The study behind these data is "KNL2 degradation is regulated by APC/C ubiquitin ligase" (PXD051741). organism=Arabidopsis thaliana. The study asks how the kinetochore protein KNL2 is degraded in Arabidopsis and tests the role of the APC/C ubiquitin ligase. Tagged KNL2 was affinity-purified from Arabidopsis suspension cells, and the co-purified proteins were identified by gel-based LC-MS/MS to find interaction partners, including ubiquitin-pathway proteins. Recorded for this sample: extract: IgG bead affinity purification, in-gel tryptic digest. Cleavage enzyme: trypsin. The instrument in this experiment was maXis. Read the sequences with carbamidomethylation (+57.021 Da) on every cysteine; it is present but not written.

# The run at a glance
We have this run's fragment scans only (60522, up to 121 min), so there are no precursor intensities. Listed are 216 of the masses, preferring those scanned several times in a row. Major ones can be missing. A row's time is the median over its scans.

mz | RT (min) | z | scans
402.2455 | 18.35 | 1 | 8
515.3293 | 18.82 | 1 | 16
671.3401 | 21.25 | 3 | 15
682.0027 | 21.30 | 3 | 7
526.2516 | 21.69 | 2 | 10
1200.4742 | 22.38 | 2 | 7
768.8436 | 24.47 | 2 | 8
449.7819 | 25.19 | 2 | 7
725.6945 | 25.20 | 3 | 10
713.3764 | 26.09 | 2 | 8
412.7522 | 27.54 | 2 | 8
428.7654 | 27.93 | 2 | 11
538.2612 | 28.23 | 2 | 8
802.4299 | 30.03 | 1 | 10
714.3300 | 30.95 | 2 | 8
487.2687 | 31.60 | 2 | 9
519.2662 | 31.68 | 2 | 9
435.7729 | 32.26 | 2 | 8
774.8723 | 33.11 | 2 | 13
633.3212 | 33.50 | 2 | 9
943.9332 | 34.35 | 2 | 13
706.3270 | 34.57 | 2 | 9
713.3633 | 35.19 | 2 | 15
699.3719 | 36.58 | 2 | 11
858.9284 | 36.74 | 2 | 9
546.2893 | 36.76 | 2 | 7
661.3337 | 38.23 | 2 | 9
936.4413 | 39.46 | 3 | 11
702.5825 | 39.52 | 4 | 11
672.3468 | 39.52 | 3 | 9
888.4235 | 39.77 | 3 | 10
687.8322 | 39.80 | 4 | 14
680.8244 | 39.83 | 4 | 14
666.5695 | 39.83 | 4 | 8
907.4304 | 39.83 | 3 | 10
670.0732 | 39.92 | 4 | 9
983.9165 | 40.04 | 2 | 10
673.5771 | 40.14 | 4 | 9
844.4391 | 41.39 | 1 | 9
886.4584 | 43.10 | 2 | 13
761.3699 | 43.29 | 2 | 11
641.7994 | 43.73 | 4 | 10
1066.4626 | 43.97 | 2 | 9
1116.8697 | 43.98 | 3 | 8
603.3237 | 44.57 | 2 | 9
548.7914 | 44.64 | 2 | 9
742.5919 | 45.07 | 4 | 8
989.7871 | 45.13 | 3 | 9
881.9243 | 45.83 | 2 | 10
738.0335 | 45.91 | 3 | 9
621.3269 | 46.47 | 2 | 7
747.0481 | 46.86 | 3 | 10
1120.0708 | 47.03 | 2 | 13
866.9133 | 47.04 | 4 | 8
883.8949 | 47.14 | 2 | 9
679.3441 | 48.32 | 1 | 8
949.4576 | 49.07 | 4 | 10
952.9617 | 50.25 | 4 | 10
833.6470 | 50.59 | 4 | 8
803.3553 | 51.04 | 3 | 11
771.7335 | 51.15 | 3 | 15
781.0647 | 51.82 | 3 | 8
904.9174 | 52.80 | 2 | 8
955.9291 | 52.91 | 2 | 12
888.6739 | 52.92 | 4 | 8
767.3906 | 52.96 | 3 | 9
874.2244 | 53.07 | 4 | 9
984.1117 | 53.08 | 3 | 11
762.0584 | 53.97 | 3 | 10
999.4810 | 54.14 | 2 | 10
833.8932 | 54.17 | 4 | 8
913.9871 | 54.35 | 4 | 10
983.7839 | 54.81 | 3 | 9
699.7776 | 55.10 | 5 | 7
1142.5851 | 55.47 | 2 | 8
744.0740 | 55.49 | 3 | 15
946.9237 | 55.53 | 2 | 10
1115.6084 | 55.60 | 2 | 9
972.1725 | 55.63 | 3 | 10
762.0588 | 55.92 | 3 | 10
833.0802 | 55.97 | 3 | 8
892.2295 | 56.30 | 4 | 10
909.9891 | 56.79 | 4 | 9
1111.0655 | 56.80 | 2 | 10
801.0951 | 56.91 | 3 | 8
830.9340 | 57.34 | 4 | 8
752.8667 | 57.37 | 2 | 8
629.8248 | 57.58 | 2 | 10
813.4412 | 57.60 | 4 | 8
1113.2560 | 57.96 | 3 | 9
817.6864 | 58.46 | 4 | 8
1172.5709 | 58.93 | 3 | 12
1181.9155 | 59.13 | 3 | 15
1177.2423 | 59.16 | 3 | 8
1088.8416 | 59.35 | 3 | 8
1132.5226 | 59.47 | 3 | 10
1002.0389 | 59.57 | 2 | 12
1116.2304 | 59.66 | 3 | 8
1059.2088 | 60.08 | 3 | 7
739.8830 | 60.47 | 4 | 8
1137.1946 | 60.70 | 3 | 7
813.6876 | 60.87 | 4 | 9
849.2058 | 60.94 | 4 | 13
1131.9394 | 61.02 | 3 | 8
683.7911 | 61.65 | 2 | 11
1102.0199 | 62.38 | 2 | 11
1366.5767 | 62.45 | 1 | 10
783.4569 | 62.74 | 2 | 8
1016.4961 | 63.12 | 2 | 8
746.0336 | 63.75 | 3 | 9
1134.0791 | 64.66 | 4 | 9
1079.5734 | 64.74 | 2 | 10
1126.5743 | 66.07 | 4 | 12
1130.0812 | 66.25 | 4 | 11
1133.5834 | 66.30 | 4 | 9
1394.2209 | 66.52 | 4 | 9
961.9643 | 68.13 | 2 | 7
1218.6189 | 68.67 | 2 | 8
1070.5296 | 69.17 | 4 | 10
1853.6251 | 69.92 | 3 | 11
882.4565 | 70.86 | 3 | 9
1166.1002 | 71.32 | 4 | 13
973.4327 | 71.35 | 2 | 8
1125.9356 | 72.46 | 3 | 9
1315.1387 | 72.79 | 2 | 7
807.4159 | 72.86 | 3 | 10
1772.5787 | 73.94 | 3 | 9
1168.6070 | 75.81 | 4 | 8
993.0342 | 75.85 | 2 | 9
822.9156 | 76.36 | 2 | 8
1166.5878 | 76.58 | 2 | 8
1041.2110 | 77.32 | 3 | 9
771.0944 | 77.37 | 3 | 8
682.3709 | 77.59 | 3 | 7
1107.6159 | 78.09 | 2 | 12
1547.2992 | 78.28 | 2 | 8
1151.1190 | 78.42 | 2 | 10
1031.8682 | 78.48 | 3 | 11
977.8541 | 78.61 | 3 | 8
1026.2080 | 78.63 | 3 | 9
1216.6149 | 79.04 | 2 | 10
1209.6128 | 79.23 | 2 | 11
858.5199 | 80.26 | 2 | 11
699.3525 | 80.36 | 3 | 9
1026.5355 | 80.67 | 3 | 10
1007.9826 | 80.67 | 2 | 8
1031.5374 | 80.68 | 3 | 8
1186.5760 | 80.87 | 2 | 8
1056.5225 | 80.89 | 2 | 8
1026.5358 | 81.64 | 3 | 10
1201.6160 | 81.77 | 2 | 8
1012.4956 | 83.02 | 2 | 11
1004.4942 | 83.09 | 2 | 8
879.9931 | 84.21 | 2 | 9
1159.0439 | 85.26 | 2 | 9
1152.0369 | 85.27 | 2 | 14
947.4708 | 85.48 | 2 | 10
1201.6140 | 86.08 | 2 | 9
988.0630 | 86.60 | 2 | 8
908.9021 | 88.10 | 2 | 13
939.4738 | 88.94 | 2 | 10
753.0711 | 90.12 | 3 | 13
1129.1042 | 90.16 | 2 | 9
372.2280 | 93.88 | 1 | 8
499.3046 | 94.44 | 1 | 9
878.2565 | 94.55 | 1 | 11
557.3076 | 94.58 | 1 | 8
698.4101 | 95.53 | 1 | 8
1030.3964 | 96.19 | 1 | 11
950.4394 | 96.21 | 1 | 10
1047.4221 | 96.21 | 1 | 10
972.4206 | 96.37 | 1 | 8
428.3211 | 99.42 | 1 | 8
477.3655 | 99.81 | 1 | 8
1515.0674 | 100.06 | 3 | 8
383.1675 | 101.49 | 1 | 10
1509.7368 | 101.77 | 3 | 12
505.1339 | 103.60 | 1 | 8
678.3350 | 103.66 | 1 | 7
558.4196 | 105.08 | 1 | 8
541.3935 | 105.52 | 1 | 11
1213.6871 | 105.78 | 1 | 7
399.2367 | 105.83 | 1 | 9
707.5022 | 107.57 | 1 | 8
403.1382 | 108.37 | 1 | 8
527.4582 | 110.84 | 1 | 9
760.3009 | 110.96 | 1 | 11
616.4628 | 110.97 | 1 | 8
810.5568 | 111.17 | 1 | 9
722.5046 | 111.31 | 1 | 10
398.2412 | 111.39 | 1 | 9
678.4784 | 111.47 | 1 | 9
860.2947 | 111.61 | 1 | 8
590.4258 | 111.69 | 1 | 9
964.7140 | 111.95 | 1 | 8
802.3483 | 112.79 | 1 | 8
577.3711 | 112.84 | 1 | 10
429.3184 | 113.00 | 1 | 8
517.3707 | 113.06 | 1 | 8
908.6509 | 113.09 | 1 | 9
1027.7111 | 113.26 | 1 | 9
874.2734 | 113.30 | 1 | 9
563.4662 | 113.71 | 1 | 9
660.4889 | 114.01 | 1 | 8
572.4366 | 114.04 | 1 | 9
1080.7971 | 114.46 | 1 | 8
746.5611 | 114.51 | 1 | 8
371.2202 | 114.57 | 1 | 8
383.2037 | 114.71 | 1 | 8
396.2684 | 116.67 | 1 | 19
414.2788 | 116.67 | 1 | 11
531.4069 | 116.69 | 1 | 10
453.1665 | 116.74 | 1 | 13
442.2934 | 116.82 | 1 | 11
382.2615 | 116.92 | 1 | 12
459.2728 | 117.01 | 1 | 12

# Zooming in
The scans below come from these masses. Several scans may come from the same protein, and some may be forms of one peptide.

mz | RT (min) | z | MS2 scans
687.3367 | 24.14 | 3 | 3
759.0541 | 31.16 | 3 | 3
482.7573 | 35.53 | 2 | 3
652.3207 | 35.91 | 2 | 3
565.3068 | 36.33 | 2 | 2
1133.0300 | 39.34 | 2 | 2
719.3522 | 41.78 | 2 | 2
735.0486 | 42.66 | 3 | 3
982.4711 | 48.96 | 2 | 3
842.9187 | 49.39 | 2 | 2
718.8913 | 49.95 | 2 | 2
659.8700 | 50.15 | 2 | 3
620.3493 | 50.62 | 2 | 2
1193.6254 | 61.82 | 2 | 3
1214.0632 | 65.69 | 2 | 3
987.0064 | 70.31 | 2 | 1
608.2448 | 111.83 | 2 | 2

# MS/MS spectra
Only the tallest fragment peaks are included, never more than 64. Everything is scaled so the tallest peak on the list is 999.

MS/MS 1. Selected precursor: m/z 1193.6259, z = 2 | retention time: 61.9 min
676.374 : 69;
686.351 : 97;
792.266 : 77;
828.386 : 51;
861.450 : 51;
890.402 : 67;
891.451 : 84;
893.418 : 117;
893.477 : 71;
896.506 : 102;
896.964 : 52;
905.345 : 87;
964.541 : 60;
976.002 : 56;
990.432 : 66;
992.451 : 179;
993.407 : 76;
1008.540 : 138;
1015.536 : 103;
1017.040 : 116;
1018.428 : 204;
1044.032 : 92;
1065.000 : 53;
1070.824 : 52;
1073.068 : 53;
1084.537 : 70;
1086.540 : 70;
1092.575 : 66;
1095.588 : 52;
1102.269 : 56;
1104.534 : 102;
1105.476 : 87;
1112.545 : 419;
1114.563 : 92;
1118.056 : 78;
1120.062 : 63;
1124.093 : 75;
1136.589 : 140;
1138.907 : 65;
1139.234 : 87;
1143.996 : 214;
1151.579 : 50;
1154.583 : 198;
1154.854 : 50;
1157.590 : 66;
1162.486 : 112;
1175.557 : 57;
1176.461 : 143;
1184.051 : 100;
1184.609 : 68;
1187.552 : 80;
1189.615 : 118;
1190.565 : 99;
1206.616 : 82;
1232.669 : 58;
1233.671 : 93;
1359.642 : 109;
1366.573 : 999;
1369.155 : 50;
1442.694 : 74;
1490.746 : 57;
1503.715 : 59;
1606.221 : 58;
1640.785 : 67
Peptide call: VLSPAESIVEEPATSLSPFSVAR
Certainty: about even
Fragment annotation: 676.374 (y6), 1232.669 (y12), 1490.746 (y14), 1044.032 (y20²⁺), 896.506 (b9), 1154.583 (b11), 1136.589 (b11-H2O), 1184.609 (parent-H2O²⁺)

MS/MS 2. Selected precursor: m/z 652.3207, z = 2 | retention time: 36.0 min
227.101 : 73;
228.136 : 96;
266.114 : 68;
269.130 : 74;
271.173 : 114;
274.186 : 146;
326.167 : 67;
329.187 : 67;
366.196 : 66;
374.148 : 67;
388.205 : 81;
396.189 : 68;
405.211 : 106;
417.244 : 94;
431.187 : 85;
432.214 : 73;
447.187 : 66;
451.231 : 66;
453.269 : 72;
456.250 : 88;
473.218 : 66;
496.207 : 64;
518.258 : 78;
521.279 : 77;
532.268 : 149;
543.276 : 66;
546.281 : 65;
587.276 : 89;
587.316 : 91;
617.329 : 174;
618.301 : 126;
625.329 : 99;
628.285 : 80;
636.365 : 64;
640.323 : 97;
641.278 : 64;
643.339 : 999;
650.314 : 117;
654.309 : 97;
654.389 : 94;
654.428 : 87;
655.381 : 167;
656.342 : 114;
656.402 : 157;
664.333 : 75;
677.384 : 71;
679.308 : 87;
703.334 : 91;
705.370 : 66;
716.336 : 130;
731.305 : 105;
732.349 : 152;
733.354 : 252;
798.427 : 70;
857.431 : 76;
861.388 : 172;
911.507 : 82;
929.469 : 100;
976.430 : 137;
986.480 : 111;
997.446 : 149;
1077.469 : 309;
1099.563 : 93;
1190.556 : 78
Peptide call: LLTDEDVEDVR
Certainty: almost certain
Fragment annotation: 274.186 (y2), 518.258 (y4), 617.329 (y5), 732.349 (y6), 861.388 (y7), 976.430 (y8), 1077.469 (y9), 1190.556 (y10), 587.276 (y10-NH3²⁺)

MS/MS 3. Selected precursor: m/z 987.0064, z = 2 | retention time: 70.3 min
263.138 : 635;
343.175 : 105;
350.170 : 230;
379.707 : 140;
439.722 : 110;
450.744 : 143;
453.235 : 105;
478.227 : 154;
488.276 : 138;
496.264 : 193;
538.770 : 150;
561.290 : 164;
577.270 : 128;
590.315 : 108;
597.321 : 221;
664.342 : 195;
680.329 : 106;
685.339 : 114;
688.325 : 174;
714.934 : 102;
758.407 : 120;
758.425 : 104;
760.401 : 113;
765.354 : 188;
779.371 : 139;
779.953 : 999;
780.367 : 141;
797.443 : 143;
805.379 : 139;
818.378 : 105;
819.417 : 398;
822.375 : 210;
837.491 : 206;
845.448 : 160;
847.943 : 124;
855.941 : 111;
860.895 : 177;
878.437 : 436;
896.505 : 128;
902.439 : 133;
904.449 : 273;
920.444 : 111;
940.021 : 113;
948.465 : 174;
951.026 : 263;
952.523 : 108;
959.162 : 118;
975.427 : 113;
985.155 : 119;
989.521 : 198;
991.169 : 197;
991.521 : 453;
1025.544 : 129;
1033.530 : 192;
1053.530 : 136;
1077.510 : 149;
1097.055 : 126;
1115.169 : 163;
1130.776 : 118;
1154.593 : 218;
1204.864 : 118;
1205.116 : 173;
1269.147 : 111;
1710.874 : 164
Peptide call: VLSPAESIVEEPATSLSPF
Certainty: highly likely
Fragment annotation: 263.138 (y2), 350.170 (y3), 819.417 (y8), 948.465 (y9), 1077.510 (y10), 597.321 (b6), 797.443 (b8), 896.505 (b9), 1025.544 (b10), 1154.593 (b11), 1710.874 (b17)

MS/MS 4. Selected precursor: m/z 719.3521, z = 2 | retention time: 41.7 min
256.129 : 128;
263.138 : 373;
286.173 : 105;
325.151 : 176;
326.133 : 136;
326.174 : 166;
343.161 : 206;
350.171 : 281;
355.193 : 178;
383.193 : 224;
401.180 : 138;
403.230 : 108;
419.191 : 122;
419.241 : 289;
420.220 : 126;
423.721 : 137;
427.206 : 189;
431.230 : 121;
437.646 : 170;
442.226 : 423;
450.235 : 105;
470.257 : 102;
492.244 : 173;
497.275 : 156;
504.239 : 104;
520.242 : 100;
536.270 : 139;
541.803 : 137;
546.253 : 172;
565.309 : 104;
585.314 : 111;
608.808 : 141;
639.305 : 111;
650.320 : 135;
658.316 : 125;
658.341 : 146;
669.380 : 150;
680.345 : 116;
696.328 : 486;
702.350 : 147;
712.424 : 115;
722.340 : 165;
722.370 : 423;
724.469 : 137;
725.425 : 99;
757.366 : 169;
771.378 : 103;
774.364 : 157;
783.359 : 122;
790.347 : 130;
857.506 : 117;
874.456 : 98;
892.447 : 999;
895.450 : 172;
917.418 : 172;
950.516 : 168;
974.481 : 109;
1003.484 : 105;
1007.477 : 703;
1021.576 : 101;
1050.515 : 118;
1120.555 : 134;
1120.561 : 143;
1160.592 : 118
Peptide call: YGPIDPVGFGSNSK
Certainty: almost certain
Fragment annotation: 492.244 (y5), 639.305 (y6), 696.328 (y7), 892.447 (y9), 1007.477 (y10), 504.239 (y10²⁺), 1120.561 (y11), 431.230 (b4), 546.253 (b5), 1003.484 (b10), 403.230 (a4), 383.193 (int GPID)

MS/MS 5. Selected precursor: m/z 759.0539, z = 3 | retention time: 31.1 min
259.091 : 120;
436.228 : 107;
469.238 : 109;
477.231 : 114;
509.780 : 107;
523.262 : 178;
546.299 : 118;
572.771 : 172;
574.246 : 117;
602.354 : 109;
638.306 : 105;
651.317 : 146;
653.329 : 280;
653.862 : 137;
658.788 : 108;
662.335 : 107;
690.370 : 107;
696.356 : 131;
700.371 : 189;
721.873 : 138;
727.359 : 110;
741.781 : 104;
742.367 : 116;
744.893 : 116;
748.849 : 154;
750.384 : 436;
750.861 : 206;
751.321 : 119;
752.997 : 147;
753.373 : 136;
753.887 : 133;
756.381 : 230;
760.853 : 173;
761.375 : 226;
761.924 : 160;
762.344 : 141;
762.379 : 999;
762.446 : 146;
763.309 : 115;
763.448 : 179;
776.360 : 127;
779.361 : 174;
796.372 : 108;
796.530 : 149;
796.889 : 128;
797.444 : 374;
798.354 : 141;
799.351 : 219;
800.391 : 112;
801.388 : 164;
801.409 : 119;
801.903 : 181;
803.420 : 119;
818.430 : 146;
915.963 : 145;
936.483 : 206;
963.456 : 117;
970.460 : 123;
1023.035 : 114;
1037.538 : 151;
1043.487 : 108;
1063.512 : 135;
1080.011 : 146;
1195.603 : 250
Peptide call: TESKPETLEEISLESKPETK
Certainty: highly likely
Fragment annotation: 602.354 (y5), 818.430 (y7), 509.780 (y9²⁺), 1023.035 (y18²⁺), 572.771 (b10²⁺), 801.409 (y7-NH3), 753.373 (parent-NH3³⁺)

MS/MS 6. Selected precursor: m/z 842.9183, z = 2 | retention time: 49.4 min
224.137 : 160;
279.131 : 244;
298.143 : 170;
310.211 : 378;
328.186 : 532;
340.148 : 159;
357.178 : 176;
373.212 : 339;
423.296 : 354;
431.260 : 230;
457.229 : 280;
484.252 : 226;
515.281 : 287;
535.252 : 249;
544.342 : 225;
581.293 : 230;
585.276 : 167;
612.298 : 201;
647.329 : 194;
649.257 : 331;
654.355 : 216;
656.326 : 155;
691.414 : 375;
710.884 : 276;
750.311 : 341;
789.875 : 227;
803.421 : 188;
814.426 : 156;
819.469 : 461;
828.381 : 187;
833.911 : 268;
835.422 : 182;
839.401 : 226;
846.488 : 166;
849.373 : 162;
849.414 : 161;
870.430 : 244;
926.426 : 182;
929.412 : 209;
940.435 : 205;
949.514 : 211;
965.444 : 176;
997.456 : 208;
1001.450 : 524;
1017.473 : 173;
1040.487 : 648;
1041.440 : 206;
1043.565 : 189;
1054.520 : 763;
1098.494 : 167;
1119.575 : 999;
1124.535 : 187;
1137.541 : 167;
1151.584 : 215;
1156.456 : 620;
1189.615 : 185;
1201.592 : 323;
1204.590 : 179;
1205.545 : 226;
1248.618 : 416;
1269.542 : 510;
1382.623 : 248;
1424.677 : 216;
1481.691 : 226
Peptide call: LGQGQFGTTFLCVEK
Certainty: about even
Fragment annotation: 535.252 (y4), 1054.520 (y9), 1201.592 (y10), 484.252 (b5), 656.326 (y11-H2O²⁺), 833.911 (parent-H2O²⁺)

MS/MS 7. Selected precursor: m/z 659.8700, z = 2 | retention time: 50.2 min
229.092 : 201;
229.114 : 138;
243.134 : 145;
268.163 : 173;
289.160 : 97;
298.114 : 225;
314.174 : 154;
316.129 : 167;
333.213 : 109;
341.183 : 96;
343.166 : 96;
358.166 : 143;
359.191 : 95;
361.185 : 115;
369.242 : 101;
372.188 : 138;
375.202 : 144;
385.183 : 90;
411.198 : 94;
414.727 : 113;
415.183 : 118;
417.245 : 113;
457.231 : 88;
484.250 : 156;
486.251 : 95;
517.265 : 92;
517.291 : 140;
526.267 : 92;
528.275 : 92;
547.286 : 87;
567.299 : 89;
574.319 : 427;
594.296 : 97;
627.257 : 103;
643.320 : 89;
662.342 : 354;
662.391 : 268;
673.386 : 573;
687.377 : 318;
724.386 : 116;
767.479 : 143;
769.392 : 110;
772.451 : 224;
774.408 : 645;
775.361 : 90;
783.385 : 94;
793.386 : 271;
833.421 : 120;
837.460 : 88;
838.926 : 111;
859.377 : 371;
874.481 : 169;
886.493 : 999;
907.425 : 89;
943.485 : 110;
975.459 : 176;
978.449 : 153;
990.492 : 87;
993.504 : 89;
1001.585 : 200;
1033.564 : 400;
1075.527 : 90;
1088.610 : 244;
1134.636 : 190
Peptide call: ATLFNVVGEQLK
Certainty: almost certain
Fragment annotation: 517.291 (y4), 574.319 (y5), 673.386 (y6), 772.451 (y7), 886.493 (y8), 1033.564 (y9), 547.286 (b5), 268.163 (b3-H2O), 361.185 (int FNV), 375.202 (int LFN)

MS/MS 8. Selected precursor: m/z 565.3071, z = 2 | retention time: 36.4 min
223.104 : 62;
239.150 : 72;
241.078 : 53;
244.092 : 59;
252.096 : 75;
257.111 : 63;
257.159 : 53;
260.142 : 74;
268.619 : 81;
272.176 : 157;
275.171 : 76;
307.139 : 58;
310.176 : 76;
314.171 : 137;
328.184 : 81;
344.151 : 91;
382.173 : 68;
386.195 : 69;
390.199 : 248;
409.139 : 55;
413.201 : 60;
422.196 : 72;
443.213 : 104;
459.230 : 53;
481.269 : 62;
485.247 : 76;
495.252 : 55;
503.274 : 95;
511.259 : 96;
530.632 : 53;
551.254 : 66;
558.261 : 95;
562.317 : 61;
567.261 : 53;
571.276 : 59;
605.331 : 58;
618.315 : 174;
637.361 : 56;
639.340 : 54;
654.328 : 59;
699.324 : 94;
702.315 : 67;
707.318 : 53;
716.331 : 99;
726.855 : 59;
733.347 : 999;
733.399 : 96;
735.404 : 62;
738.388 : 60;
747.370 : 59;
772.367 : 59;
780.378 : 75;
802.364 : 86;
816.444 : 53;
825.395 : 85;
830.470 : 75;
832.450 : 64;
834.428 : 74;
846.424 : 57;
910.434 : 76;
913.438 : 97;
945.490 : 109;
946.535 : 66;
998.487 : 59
Peptide call: AIEVVDLDQK
Certainty: almost certain
Fragment annotation: 275.171 (y2), 390.199 (y3), 503.274 (y4), 618.315 (y5), 816.444 (y7), 945.490 (y8), 314.171 (b3), 257.159 (y2-H2O)

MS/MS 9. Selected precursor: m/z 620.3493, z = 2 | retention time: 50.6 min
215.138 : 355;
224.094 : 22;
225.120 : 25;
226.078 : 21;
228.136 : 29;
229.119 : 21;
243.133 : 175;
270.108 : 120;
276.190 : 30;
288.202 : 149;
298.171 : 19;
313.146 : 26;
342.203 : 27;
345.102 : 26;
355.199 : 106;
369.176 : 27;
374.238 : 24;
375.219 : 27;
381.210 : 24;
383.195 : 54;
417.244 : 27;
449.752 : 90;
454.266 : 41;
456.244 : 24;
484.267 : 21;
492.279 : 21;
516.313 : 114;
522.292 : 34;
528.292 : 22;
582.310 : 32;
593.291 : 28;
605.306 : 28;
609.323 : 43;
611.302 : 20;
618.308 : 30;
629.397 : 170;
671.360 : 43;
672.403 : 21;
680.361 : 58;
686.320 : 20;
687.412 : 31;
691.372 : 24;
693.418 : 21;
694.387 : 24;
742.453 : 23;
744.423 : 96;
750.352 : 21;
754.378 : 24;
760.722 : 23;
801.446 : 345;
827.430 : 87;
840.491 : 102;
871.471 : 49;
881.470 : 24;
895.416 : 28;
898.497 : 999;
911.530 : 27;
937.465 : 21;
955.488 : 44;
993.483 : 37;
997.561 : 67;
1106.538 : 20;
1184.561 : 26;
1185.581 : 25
Peptide call: ELVPGDIVELR
Certainty: almost certain
Fragment annotation: 288.202 (y2), 417.244 (y3), 516.313 (y4), 629.397 (y5), 744.423 (y6), 801.446 (y7), 898.497 (y8), 449.752 (y8²⁺), 997.561 (y9), 243.133 (b2), 342.203 (b3), 611.302 (b6), 881.470 (y8-NH3), 225.120 (b2-H2O), 593.291 (b6-H2O), 215.138 (a2), 229.119 (int DI), 270.108 (int PGD), 369.176 (int VPGD)

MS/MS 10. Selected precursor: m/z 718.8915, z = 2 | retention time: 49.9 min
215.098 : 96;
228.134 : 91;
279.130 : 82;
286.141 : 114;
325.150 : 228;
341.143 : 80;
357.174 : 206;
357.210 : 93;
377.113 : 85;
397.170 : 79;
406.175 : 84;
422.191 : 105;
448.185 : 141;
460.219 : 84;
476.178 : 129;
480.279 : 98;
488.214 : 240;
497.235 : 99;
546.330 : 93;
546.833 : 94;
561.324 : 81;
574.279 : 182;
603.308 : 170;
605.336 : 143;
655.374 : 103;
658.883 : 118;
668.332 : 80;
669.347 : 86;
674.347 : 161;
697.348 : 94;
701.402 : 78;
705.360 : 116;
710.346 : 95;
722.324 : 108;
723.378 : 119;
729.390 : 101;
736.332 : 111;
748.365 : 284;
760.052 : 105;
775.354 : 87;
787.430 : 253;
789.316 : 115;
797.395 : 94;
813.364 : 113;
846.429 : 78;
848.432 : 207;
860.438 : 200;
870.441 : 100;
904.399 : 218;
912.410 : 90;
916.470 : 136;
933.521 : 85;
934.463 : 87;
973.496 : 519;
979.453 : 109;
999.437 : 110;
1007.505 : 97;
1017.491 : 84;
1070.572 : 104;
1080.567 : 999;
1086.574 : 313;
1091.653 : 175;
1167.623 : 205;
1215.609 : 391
Peptide call: DLKPENFLFVSK
Certainty: highly likely
Fragment annotation: 480.279 (y4), 1080.567 (y9), 357.210 (b3), 697.348 (b6), 1086.574 (b9-H2O)

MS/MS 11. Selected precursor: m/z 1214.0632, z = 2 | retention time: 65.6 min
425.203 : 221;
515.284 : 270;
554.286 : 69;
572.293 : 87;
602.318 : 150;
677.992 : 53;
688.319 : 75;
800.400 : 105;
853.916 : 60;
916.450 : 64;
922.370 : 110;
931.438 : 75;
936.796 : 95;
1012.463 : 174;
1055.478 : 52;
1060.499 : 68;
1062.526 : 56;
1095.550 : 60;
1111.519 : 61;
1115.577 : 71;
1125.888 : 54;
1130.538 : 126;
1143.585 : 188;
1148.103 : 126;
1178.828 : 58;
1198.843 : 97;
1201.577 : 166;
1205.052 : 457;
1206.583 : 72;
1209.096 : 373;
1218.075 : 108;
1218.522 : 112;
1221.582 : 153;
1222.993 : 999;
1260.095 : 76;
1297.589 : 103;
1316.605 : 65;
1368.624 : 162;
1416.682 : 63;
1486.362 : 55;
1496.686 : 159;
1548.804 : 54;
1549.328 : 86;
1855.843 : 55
Peptide call: ESEILDLMQAADVDNSGTIDYK
Certainty: highly likely
Fragment annotation: 425.203 (y3), 1012.463 (y9), 1111.519 (y10), 1297.589 (y12), 1368.624 (y13), 1496.686 (y14), 1855.843 (y17), 572.293 (b5), 800.400 (b7), 931.438 (b8), 1130.538 (b10), 1201.577 (b11), 1316.605 (b12), 554.286 (b5-H2O), 1205.052 (parent-H2O²⁺)

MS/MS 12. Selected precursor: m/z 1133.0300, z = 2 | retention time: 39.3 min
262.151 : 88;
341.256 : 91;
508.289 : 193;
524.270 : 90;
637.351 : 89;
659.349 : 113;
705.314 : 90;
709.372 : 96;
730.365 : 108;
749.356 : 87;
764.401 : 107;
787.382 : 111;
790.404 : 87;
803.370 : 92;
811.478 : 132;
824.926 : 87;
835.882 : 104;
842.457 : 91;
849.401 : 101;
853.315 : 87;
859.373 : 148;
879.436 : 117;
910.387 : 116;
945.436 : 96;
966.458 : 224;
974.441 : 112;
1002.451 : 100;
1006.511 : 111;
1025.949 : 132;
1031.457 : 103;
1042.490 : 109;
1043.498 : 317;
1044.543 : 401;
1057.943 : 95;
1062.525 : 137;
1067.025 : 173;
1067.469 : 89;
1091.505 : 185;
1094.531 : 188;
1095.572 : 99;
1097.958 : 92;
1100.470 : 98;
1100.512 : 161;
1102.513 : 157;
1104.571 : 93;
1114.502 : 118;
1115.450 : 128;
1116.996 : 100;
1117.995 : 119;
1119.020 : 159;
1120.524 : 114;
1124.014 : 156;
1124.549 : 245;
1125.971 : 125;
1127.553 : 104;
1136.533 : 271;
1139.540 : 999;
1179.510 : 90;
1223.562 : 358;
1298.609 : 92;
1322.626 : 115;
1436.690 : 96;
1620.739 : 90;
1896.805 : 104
Peptide call: IAAICNDANVEQSDQQFVSR
Certainty: almost certain
Fragment annotation: 262.151 (y2), 508.289 (y4), 764.401 (y6), 879.436 (y7), 966.458 (y8), 1094.531 (y9), 1223.562 (y10), 1322.626 (y11), 1436.690 (y12), 1896.805 (y16), 1042.490 (b10), 803.370 (y14-NH3²⁺), 1067.469 (y19-H2O²⁺), 1124.014 (parent-H2O²⁺)

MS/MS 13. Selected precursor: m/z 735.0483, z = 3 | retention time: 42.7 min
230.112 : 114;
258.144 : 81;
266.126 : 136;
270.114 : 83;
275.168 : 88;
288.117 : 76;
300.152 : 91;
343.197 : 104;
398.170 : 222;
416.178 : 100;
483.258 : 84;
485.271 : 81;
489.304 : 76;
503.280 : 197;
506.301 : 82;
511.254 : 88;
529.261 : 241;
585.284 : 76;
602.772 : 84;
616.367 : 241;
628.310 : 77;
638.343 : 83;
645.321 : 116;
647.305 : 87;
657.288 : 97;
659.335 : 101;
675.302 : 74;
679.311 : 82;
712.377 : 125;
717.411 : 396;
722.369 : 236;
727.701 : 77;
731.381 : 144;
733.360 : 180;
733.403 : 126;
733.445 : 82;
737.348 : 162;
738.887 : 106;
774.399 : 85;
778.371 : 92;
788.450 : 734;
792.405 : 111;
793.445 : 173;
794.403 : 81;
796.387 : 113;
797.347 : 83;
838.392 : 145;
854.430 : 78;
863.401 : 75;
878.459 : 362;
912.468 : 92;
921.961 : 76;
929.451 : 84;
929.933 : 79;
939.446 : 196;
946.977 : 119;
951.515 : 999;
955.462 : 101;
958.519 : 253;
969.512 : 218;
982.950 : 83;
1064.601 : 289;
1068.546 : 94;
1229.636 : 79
Peptide call: HQIYGLNELEKPEGTSIFK
Certainty: highly likely
Fragment annotation: 878.459 (y8), 969.512 (y17²⁺), 266.126 (b2), 300.152 (b5²⁺), 712.377 (b6), 955.462 (b8), 1068.546 (b9), 796.387 (b14-NH3²⁺), 946.977 (b17-NH3²⁺)

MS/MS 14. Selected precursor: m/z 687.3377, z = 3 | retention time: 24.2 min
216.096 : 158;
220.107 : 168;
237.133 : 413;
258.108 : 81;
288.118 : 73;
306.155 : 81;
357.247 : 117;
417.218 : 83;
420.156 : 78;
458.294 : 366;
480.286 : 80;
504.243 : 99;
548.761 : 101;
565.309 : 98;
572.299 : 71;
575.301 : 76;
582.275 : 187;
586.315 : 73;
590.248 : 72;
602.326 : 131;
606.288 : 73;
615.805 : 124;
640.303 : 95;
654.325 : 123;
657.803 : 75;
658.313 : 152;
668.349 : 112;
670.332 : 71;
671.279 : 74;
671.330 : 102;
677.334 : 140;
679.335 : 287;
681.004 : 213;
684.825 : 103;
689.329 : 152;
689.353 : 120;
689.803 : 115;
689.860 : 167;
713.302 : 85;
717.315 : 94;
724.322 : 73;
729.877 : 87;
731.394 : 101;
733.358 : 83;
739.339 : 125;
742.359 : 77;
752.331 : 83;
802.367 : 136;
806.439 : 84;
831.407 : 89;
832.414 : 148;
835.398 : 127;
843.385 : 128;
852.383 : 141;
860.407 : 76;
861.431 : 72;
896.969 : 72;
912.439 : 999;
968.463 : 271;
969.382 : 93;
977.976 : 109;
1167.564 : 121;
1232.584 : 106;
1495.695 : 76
Peptide call: VHSQIQEAAQHEEDTPLK
Certainty: highly likely
Fragment annotation: 357.247 (y3), 458.294 (y4), 831.407 (y7), 968.463 (y8), 548.761 (y9²⁺), 1167.564 (y10), 1495.695 (y13), 912.439 (y16²⁺), 237.133 (b2), 565.309 (b5), 852.383 (b15²⁺), 739.339 (y13-H2O²⁺), 860.407 (y15-NH3²⁺), 306.155 (b3-H2O), 606.288 (b11-H2O²⁺), 843.385 (b15-H2O²⁺)

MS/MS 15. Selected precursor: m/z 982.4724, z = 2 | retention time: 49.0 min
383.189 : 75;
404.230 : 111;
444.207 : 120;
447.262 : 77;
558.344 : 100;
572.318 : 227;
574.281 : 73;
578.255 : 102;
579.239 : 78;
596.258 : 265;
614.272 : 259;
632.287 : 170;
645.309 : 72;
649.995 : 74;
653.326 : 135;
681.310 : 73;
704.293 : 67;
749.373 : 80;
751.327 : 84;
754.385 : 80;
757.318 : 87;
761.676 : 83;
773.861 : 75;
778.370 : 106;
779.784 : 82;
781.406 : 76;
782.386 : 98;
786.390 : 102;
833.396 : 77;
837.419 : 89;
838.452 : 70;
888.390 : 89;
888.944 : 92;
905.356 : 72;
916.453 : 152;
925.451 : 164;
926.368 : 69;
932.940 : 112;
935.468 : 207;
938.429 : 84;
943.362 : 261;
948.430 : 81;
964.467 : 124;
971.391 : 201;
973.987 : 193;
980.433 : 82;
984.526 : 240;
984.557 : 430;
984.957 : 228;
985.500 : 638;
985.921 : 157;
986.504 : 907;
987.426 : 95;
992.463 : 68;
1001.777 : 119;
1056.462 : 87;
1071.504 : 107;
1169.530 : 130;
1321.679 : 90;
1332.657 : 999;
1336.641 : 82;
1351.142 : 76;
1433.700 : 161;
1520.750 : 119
Peptide call: ESLNSTPVNSDTFPAWAK
Certainty: highly likely
Fragment annotation: 404.230 (y3), 572.318 (y5), 935.468 (y8), 1332.657 (y12), 1433.700 (y13), 1520.750 (y14), 444.207 (b4), 632.287 (b6), 614.272 (b6-H2O)

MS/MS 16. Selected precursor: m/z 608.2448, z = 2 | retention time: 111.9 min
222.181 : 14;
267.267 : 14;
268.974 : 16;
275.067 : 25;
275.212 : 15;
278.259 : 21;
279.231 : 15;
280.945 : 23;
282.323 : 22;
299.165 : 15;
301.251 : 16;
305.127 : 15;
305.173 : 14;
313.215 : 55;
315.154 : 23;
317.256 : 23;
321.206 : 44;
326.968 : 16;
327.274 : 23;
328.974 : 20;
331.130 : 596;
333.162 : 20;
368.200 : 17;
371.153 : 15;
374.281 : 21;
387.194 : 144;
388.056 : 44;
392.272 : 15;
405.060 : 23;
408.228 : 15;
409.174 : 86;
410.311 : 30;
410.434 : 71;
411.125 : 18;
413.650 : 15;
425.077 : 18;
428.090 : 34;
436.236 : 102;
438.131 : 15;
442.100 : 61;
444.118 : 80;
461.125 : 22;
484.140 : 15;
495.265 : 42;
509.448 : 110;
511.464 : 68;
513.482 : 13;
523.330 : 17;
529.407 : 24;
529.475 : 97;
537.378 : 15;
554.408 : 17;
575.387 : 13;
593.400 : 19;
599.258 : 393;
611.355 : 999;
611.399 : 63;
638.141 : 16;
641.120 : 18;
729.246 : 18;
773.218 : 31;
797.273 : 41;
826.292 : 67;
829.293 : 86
Peptide call: EKEM(ox)CESMR
Certainty: about even
Other candidates: EKEMCESM(ox)R, less likely
These differ only in where the modification sits.
Fragment annotation (first sequence): 829.293 (y6), 387.194 (b3)

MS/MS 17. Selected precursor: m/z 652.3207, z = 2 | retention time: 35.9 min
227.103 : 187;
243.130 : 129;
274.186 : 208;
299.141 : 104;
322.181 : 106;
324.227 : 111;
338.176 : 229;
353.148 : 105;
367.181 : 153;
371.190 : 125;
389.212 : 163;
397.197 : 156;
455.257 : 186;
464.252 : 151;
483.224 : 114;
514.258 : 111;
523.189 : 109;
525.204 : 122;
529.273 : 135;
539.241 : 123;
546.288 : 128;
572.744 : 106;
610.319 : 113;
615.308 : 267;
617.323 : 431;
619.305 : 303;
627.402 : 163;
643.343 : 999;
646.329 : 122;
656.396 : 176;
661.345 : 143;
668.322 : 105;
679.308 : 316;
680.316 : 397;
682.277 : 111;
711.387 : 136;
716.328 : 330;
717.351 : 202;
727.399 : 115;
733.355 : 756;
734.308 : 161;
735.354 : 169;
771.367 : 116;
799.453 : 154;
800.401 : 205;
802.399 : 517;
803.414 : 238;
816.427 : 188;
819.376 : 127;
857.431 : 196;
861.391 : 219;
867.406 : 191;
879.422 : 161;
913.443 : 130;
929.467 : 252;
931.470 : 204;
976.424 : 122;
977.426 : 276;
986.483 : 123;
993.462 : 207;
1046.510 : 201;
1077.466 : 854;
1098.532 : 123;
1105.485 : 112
Same precursor as scan 2 and at about the same time. Shared peaks include that scan's y2, y5, y7, y8 and y9.
Peptide call: LLTDEDVEDVR
Certainty: almost certain
Fragment annotation: 274.186 (y2), 389.212 (y3), 617.323 (y5), 861.391 (y7), 976.424 (y8), 1077.466 (y9), 539.241 (y9²⁺)

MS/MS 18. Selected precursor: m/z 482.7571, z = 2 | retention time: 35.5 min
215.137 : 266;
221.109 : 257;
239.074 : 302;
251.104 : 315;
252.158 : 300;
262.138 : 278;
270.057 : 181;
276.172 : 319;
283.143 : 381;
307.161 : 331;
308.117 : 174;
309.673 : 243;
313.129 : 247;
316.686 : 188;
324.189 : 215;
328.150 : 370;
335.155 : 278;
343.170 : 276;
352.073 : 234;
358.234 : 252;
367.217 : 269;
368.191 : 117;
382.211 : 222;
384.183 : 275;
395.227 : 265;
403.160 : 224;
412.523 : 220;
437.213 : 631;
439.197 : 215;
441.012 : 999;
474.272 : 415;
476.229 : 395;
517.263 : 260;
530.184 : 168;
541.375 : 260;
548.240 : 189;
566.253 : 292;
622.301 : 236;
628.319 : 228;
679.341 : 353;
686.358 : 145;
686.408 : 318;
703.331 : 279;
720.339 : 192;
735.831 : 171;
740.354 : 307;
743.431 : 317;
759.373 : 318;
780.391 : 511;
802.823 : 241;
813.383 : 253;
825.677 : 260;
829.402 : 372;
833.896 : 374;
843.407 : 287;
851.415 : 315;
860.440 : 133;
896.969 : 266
Peptide call: IATLEFDR
Certainty: highly likely
Fragment annotation: 437.213 (y3), 566.253 (y4), 679.341 (y5), 780.391 (y6), 851.415 (y7), 548.240 (y4-H2O)

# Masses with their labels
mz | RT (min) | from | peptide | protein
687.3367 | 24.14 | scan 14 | VHSQIQEAAQHEEDTPLK | ECA1 (or a close relative)
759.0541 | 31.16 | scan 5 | TESKPETLEEISLESKPETK | CPK1
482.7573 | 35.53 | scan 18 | IATLEFDR | ECA1 (or a close relative)
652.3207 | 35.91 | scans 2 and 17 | LLTDEDVEDVR | CPK1 (or a close relative)
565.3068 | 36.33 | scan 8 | AIEVVDLDQK | APUM2 (or a close relative)
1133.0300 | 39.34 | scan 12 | IAAICNDANVEQSDQQFVSR | ECA1
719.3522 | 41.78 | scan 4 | YGPIDPVGFGSNSK | non-specific serine/threonine protein kinase (Q8RY37)
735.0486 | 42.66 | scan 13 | HQIYGLNELEKPEGTSIFK | ECA1 (or a close relative)
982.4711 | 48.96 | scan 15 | ESLNSTPVNSDTFPAWAK | ECA1
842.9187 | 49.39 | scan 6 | LGQGQFGTTFLCVEK (uncertain) | CPK1, if the peptide is right
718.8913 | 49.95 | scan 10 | DLKPENFLFVSK | CPK1
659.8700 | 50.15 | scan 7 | ATLFNVVGEQLK | non-specific serine/threonine protein kinase (Q8RY37)
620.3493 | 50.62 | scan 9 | ELVPGDIVELR | ECA1 (or a close relative)
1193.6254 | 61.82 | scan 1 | VLSPAESIVEEPATSLSPFSVAR (uncertain) | non-specific serine/threonine protein kinase (Q8RY37), if the peptide is right
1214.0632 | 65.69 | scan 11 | ESEILDLMQAADVDNSGTIDYK | CPK1 (or a close relative)
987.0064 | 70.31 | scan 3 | VLSPAESIVEEPATSLSPF | non-specific serine/threonine protein kinase (Q8RY37)
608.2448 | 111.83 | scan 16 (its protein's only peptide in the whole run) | EKEM(ox)CESMR (only a guess) | TNO1, if the peptide is right (rests on one peptide)

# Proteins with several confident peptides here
- Scans 2, 5, 10, 11 and 17: 4 peptides of Calcium-dependent protein kinase 1 (CPK1, Q06850). These scans cover residues 81-100, 186-196, 274-285 and 489-510 of its 610 residues. 2 of the peptides could also come from a close relative. Scan 6 may belong here too.
- Scans 3, 4 and 7: 3 peptides of non-specific serine/threonine protein kinase (Q8RY37). These scans cover residues 200-218, 644-655 and 725-738 of its 765 residues. Scan 1 may belong here too.
- Scans 9, 12, 13, 14, 15 and 18: 6 peptides of Calcium-transporting ATPase 1, endoplasmic reticulum-type (ECA1, P92939). These scans cover residues 12-29, 55-73, 168-178, 258-275, 443-462 and 506-513 of its 1061 residues. 4 of the peptides could also come from a close relative.